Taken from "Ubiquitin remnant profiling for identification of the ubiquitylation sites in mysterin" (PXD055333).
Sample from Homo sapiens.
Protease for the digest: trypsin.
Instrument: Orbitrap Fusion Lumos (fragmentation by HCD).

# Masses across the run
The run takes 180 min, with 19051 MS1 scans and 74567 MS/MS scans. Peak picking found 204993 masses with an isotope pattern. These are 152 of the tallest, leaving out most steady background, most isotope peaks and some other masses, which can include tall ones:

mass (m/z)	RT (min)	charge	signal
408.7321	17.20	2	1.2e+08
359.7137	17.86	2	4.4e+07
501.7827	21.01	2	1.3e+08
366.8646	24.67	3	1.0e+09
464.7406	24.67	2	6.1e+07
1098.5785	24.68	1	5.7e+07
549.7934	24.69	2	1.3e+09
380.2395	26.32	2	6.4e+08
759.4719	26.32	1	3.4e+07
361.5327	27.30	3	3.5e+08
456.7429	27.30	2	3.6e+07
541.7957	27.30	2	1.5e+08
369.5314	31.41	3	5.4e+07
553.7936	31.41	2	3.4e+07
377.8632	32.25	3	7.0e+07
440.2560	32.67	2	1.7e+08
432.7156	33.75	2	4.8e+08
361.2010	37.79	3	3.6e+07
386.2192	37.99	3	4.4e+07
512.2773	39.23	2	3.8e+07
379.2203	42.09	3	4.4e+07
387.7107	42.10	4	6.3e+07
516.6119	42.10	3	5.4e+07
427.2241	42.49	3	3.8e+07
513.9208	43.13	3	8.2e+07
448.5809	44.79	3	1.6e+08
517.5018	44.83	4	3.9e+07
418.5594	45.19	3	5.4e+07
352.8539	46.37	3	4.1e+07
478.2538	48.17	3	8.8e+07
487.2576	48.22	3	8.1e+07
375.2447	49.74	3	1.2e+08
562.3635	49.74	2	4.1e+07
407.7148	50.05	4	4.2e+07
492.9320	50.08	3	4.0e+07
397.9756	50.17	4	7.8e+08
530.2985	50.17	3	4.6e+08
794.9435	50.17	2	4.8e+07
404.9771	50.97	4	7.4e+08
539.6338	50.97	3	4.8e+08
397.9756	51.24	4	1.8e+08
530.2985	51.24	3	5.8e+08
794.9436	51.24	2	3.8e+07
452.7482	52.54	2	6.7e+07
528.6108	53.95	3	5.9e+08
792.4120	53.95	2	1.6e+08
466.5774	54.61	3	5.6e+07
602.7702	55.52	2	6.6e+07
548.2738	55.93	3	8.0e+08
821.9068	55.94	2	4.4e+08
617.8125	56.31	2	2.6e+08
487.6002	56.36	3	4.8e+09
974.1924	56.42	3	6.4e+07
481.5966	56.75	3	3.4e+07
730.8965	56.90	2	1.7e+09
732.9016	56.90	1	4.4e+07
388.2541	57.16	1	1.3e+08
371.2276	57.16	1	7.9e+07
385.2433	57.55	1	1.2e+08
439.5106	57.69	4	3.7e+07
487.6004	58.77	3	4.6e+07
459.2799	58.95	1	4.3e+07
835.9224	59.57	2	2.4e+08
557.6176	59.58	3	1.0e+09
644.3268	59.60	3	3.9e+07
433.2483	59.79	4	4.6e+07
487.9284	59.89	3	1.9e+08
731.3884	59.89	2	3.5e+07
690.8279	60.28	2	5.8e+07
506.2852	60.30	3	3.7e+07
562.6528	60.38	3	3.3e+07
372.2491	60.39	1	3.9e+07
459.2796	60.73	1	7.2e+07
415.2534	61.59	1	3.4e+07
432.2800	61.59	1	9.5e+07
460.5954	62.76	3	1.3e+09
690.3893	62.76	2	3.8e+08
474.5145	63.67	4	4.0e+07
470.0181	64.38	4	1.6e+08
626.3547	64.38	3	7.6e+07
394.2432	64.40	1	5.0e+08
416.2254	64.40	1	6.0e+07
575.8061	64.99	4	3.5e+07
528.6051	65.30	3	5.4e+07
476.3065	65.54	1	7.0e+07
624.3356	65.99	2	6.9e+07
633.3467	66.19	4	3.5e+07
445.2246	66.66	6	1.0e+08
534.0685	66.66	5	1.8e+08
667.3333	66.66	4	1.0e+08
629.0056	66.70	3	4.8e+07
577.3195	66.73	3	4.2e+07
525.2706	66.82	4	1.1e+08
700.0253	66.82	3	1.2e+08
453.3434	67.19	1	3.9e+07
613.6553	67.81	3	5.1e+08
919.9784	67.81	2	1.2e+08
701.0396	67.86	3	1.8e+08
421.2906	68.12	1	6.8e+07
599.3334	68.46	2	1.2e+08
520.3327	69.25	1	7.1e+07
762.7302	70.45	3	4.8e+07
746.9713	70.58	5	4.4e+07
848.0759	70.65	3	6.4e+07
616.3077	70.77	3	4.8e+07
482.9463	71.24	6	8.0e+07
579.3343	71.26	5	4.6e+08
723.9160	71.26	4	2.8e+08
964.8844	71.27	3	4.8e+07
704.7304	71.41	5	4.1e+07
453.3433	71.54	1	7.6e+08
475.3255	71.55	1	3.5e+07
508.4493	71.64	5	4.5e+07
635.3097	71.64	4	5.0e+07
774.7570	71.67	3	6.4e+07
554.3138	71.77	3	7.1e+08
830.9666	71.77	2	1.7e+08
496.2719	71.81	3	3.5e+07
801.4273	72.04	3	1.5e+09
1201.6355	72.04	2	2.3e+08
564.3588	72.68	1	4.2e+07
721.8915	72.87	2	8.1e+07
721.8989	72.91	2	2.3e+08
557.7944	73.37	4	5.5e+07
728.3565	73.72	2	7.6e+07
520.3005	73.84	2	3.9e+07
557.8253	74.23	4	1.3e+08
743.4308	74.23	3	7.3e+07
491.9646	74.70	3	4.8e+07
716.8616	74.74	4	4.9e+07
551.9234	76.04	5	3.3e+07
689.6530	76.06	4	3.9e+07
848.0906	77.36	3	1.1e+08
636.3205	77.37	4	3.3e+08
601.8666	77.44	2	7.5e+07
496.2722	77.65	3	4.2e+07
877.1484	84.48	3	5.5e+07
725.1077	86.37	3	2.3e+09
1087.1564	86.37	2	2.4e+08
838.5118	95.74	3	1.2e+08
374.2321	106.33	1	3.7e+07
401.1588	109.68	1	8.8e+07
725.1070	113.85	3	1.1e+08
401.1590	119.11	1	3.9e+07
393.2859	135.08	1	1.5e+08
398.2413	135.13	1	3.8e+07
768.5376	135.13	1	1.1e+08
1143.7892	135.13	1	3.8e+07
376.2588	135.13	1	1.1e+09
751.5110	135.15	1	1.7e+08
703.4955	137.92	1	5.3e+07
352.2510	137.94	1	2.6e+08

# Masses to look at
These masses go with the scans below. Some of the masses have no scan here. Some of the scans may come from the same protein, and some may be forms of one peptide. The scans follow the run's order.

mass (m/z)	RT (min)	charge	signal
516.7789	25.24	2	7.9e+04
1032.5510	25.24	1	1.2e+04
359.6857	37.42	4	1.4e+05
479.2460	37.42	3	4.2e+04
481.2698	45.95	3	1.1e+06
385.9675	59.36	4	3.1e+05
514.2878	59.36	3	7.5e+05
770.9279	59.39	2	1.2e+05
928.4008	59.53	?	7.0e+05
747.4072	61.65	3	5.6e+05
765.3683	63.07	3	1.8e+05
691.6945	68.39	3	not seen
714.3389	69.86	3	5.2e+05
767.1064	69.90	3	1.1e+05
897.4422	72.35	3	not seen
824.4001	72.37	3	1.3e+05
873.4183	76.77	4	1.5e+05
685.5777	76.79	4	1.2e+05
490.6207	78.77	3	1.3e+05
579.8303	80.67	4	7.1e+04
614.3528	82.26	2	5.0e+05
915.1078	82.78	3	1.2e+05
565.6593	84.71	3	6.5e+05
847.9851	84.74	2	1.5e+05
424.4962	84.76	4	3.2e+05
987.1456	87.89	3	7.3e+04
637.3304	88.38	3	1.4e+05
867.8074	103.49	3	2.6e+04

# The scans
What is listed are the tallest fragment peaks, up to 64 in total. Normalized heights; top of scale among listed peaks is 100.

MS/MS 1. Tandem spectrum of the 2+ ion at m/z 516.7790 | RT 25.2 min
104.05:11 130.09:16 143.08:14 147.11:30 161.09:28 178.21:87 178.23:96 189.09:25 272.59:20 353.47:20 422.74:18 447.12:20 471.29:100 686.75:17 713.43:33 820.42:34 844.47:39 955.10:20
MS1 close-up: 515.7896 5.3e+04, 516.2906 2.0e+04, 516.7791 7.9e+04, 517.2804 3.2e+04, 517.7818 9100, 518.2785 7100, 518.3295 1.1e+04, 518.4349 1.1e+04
Ranking:
  STMK[GG]PVQK (high)
Explained peaks: y4 471.29; y6 844.47; y5 713.43; y1 147.11; a2 161.09; b2 189.09; y1-NH3 130.09; Imm-M 104.05

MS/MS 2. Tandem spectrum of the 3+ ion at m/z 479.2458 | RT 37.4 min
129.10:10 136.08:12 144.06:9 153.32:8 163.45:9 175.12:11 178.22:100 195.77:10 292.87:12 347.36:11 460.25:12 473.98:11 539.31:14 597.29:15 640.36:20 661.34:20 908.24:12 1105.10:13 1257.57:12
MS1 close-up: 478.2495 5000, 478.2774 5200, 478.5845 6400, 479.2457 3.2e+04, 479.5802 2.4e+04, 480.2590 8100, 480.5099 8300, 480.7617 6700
Ranking:
  K[GG]MGDHLTNLHR (fairly high)
Explained peaks: y5 640.36; y10^2 597.29; y4 539.31; y1 175.12

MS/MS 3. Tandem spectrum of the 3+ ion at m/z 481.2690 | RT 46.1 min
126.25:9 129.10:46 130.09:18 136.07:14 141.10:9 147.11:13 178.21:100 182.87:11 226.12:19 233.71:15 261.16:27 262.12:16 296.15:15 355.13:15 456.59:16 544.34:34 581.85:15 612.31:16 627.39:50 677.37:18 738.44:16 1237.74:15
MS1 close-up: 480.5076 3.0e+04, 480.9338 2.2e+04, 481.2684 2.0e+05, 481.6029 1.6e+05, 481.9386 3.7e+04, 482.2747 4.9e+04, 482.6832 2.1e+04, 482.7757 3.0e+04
Ranking:
  FNK[GG]SLGHGLINK (high)
Explained peaks: y1-H2O 129.10; y5 544.34; y2 261.16; y1-NH3 130.09; y7 738.44; b2 262.12; y10-H2O^2 581.85; b4^2 296.15; y1 147.11

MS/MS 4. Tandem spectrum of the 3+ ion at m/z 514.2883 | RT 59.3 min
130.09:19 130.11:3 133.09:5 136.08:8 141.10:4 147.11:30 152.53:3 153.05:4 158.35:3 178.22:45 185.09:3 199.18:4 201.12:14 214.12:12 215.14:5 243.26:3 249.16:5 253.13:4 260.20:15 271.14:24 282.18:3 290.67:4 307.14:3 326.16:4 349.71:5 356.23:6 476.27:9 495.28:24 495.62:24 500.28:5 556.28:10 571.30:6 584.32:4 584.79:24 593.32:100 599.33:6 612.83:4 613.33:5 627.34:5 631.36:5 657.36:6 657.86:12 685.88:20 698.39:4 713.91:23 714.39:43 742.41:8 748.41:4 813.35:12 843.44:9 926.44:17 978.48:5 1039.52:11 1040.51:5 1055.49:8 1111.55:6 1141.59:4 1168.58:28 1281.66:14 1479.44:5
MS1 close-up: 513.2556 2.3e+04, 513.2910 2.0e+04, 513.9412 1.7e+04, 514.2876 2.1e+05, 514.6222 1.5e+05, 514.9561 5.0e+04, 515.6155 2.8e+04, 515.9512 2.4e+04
Ranking:
  LK[GG]WRPDEEILK (high)
Explained peaks: y9^2 593.32; y10^2 714.39; y1 147.11; b8 1168.58; b8^2 584.79; y1-NH3 130.09; y2 260.20; b9 1281.66; b7 1039.52; y7 843.44; b2 356.23; y5 631.36; y8^2 500.28; b4^2 349.71; y9-H2O^2 584.32

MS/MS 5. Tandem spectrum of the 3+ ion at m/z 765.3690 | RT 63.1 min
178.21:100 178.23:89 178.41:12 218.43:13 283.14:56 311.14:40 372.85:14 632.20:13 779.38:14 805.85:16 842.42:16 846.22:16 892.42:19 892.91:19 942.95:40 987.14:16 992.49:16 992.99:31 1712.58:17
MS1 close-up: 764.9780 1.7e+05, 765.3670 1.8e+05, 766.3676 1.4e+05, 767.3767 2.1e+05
Ranking:
  FYVTTC[Carbamidomethyl]VGK[GG]SFHTYDVQK (low)
  FYVTTC[Carbamidomethyl]VGKSFHTYDVQK[GG] (very low)
The fragments leave the site open.
Explained peaks for the leading candidate: a2 283.14; y15^2 942.95; b2 311.14; y16^2 isotope 992.99; y14^2 892.42; y16^2 992.49

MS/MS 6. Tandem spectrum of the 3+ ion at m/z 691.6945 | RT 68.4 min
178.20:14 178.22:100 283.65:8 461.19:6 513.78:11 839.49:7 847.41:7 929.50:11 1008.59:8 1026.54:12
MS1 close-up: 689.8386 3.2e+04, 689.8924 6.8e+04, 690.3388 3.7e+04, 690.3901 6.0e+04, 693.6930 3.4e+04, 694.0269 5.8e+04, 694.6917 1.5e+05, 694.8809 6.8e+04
Ranking:
  GK[GG]LM[Oxidation]PNLYPPETIADGVK (low)
Explained peaks: y10 1026.54; y9 929.50; y10^2 513.78

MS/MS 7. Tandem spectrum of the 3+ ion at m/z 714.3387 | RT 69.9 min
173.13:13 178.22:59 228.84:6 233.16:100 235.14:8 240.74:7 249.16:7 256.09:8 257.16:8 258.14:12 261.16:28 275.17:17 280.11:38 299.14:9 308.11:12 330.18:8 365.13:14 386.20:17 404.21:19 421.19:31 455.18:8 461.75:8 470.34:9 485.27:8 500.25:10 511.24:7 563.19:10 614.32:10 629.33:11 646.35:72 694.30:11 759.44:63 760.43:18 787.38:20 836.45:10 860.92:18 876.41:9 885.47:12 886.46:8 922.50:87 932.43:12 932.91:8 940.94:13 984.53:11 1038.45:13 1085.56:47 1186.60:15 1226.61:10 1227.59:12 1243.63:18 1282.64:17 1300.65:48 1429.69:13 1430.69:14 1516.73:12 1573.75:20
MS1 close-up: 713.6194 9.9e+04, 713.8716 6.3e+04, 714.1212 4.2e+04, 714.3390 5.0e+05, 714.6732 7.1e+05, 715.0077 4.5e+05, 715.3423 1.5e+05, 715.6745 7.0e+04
Ranking:
  FLC[Carbamidomethyl]FGSEGGTYYIK[GG]EQK (high)
Explained peaks: a2 233.16; y6 922.50; y4 646.35; y5 759.44; y10 1300.65; y7 1085.56; internal C[Carbamidomethyl]F-CO 280.11; b3 421.19; b2 261.16; y13^2 787.38; y13 1573.75; y3 404.21; y9 1243.63; y14^2 860.92; y2 275.17; y10-H2O 1282.64; y3-H2O 386.20; y8 1186.60; y11 isotope 1430.69; internal C[Carbamidomethyl]FG 365.13; y11 1429.69; y15^2 940.94; y12 1516.73; internal C[Carbamidomethyl]F 308.11; y2-NH3 258.14; b6-H2O 694.30; y4-NH3 629.33; y9-NH3 1226.61; internal K[GG]EQ 500.25; internal IK[GG]E 485.27; y2-H2O 257.16; y6^2 461.75

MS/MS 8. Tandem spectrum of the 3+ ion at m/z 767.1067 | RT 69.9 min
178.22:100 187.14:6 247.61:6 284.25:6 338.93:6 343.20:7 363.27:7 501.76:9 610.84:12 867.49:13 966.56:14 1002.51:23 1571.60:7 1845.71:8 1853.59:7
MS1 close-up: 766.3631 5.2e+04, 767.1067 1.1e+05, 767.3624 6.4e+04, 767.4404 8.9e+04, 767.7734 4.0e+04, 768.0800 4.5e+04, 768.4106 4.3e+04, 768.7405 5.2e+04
Ranking:
  LSHLKPSSEGLAIVTK[GG]YITK (low)
Explained peaks: y7 966.56; y6 867.49; b12^2 610.84

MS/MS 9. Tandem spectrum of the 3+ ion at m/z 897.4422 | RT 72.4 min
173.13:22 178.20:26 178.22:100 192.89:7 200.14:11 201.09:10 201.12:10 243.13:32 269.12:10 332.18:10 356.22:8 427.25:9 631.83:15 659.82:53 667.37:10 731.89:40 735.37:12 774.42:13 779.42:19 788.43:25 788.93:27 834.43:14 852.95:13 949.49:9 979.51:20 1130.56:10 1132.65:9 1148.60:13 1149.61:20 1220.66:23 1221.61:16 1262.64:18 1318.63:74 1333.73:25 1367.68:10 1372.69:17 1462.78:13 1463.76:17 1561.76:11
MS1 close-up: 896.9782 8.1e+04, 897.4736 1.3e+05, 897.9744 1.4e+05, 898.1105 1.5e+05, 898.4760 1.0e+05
Ranking:
  NLGK[GG]MTANSVLEPGNSEVSLVC[Carbamidomethyl]EK (low)
Explained peaks: y12 1318.63; y12^2 659.82; b12 1372.69; y6 735.37; a2 200.14; internal PGN 269.12; b10 1130.56

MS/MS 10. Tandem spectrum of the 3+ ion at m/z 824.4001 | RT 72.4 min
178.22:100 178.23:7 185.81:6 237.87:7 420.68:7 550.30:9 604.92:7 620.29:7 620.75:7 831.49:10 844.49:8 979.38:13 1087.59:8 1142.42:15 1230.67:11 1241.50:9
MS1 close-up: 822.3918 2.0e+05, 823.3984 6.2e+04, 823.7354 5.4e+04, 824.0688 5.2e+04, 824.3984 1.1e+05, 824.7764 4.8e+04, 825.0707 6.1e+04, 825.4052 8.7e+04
Ranking:
  K[GG]LAIQAYGASIVYC[Carbamidomethyl]EPSDESR (low)
Explained peaks: y9 1142.42; y8 979.38; b11 1230.67; b10-H2O^2 550.30; y10 1241.50

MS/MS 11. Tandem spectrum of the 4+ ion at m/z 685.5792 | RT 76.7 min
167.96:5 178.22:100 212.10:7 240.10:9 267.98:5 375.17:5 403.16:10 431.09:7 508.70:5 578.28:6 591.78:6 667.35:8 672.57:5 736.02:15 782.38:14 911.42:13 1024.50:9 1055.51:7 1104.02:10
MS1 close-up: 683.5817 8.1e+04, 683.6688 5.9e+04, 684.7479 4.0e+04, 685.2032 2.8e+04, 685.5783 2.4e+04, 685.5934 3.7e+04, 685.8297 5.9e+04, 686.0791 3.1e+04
Ranking:
  EQYIPNEEFLHSDLLEDSK[GG]YR (fairly high)
Explained peaks: y17^3 736.02; y5 782.38; y6 911.42; b3-H2O 403.16; b2-H2O 240.10; y7 1024.50; y4 667.35

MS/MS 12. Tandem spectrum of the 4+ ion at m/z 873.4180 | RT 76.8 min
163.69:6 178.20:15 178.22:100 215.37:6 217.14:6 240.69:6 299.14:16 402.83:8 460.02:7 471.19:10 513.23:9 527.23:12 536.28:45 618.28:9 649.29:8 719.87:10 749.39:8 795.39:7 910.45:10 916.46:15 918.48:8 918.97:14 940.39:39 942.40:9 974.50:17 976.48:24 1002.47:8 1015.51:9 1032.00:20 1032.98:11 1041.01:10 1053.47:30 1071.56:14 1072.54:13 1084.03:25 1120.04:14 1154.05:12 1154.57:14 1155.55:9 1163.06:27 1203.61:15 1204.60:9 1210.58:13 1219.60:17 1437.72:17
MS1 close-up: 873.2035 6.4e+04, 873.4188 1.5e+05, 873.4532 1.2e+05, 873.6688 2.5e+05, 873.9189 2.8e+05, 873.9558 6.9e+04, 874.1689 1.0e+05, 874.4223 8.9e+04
Ranking:
  YYGQN[Deamidated]GQQILSASQDGTLQSFSTVHEK[GG]FNK (medium)
Explained peaks: b8 940.39; b9 1053.47; y20^2 1163.06; y18^2 1084.03; y16^2 976.48; y17-NH3^2 1032.00; y21^2 1219.60; y11 1437.72; a2 299.14; y6 916.46; y9 1203.61; y15^2 918.97; y21-H2O^2 1210.58; y20-H2O^2 1154.05; y15-NH3^2 910.45

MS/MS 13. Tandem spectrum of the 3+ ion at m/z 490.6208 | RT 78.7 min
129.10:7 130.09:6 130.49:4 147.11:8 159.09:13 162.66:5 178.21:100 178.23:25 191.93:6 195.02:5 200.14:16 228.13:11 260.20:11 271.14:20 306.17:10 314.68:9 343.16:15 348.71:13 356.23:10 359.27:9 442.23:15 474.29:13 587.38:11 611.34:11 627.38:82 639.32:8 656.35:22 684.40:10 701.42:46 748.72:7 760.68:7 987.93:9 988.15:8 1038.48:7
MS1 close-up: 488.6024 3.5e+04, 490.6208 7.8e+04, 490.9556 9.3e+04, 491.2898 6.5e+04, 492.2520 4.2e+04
Ranking:
  WK[GG]NLLNLDVIK (high)
Explained peaks: y6 701.42; b4 656.35; internal NLDV 442.23; internal NLD 343.16; y4 474.29; Imm-W 159.09; y5 587.38; y2 260.20; y6-NH3 684.40; y3 359.27; y1 147.11; b4-NH3 639.32; y1-H2O 129.10; y1-NH3 130.09

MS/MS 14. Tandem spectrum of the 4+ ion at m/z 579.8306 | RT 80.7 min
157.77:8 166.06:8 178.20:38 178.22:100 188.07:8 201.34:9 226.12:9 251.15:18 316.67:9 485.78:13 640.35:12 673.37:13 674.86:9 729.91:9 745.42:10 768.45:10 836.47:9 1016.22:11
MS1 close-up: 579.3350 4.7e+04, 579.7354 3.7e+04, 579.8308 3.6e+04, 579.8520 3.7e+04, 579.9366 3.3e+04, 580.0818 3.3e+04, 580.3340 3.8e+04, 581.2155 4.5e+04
Ranking:
  IHPFHILIALETYKTGHGLR (fairly high)
Explained peaks: b2 251.15; y12^2 673.37; y6 640.35; b6 745.42; y7 768.45; y13^2 729.91; b5^2 316.67

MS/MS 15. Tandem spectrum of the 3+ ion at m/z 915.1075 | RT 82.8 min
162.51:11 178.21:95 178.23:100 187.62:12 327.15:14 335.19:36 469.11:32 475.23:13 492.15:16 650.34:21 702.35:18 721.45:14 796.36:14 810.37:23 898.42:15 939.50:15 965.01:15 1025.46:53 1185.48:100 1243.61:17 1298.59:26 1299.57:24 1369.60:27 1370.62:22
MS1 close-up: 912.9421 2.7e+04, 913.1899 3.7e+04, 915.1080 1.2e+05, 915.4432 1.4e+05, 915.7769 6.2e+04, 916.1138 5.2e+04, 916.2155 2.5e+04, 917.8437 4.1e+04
Ranking:
  TTK[GG]QEPMLFALAIC[Carbamidomethyl]SQC[Carbamidomethyl]SDISTK (fairly high)
Explained peaks: y10 1185.48; y9 1025.46; y3 335.19; y12 1369.60; y11 1298.59; y7 810.37; y6 650.34; b5 702.35; b10-H2O 1243.61; y16-H2O^2 898.42

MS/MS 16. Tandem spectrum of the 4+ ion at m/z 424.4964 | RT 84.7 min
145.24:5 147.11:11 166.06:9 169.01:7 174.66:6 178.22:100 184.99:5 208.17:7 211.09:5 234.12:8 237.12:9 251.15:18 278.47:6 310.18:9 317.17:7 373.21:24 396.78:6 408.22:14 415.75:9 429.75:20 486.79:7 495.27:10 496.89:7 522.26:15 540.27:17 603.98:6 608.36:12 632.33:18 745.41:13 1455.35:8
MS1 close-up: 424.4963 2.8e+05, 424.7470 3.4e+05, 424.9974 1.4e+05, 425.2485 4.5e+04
Relative to scan 14, the neutral mass is about 621.34 Da lighter. Shared peaks include scan 14's b2 and b6. Moved by the same mass: scan 14's y7 to 147.11 (y1 here).
Ranking:
  IHPFHILIALETYK (high)
Explained peaks: b6^2 373.21; b7^2 429.75; b2 251.15; b5 632.33; y4 540.27; y4-H2O 522.26; b6 745.41; internal PFHIL 608.36; y1 147.11; b4 495.27; y2 310.18

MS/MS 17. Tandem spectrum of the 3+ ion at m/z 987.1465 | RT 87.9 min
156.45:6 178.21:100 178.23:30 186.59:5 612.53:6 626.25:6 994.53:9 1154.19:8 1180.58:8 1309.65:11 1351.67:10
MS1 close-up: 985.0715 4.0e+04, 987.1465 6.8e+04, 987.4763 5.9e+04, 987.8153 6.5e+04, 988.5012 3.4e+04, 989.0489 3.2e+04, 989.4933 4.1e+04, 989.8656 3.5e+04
Ranking:
  QEPMLFALAIC[Carbamidomethyl]SQC[Carbamidomethyl]SDISTK[GG]QAAFK via the M+1 peak (low)
  QEPMLFALAIC[Carbamidomethyl]SQC[Carbamidomethyl]SDISTKQAAFK[GG] via the M+1 peak (very low)
The fragments leave the site open.
Explained peaks for the leading candidate: y11 1309.65; y8 994.53; y20^2 1180.58

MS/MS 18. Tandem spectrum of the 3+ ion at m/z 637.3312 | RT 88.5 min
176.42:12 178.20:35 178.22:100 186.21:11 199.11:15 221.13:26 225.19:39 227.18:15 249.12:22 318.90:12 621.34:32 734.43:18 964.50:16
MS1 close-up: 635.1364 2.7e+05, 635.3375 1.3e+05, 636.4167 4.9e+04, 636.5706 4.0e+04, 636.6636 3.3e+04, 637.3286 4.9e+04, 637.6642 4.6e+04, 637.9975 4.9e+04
Ranking:
  TFAPEEISAMVLTK[GG]MK (low)
Explained peaks: y4 621.34; a2 221.13; b2 249.12; y5 734.43

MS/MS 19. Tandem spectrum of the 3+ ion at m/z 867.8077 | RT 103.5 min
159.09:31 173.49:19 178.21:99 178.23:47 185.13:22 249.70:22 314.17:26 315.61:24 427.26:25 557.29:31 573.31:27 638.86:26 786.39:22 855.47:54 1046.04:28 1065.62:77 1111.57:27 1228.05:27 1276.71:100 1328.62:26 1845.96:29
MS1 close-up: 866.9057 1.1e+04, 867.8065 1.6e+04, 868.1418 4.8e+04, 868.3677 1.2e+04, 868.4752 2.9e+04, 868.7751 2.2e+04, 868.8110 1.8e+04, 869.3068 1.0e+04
Ranking:
  IAEIIK[GG]EDLWPNPLQYYLLR (fairly high)
Explained peaks: y10 1276.71; y8 1065.62; y6 855.47; Imm-W 159.09; y10^2 638.86; b3 314.17; b4 427.26; b2 185.13

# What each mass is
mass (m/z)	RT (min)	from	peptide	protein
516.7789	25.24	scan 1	STMK[GG]PVQK	HSPA5
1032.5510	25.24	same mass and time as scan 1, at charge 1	STMK[GG]PVQK	HSPA5
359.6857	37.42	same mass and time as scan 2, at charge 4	K[GG]MGDHLTNLHR	FTL
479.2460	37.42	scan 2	K[GG]MGDHLTNLHR	FTL
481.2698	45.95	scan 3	FNK[GG]SLGHGLINK	WDR36
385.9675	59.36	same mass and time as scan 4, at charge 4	LK[GG]WRPDEEILK	RO60
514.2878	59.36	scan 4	LK[GG]WRPDEEILK	RO60
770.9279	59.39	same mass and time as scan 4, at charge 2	LK[GG]WRPDEEILK	RO60
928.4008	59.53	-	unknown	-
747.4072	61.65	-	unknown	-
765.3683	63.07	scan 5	FYVTTC[Carbamidomethyl]VGK[GG]SFHTYDVQK (only a guess)	WDR36, if the peptide is right
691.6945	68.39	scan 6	GK[GG]LM[Oxidation]PNLYPPETIADGVK (uncertain)	SRR, if the peptide is right
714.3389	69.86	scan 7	FLC[Carbamidomethyl]FGSEGGTYYIK[GG]EQK	RO60
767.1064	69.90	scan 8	LSHLKPSSEGLAIVTK[GG]YITK (uncertain)	RO60, if the peptide is right
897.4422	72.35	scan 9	NLGK[GG]MTANSVLEPGNSEVSLVC[Carbamidomethyl]EK (uncertain)	RO60, if the peptide is right
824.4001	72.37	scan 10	K[GG]LAIQAYGASIVYC[Carbamidomethyl]EPSDESR (uncertain)	SRR, if the peptide is right
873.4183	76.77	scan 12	YYGQN[Deamidated]GQQILSASQDGTLQSFSTVHEK[GG]FNK (uncertain)	WDR36, if the peptide is right
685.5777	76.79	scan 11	EQYIPNEEFLHSDLLEDSK[GG]YR	NAT1
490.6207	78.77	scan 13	WK[GG]NLLNLDVIK	WDR36
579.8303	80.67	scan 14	IHPFHILIALETYKTGHGLR	RO60
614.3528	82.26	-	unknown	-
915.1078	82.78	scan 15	TTK[GG]QEPMLFALAIC[Carbamidomethyl]SQC[Carbamidomethyl]SDISTK	RO60
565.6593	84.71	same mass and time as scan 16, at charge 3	IHPFHILIALETYK	RO60
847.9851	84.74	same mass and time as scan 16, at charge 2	IHPFHILIALETYK	RO60
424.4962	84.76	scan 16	IHPFHILIALETYK	RO60
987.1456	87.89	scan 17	QEPMLFALAIC[Carbamidomethyl]SQC[Carbamidomethyl]SDISTK[GG]QAAFK via the M+1 peak (uncertain)	RO60, if the peptide is right
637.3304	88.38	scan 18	TFAPEEISAMVLTK[GG]MK (uncertain)	HSPA5, if the peptide is right
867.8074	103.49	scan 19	IAEIIK[GG]EDLWPNPLQYYLLR	TSPYL1

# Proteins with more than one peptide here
- Scans 3 and 13: 2 peptides of WD repeat-containing protein 36 (WDR36, Q8NI36). These scans cover residues 358-369 and 706-716 of its 895 residues. Scans 5 and 12 may belong here too.
- Scans 4, 7, 14, 15 and 16: 5 peptides of RNA-binding protein RO60 (RO60, P10155). These scans cover residues 36-52, 86-108, 319-338 and 341-351 of its 538 residues. Scans 8, 9 and 17 may belong here too.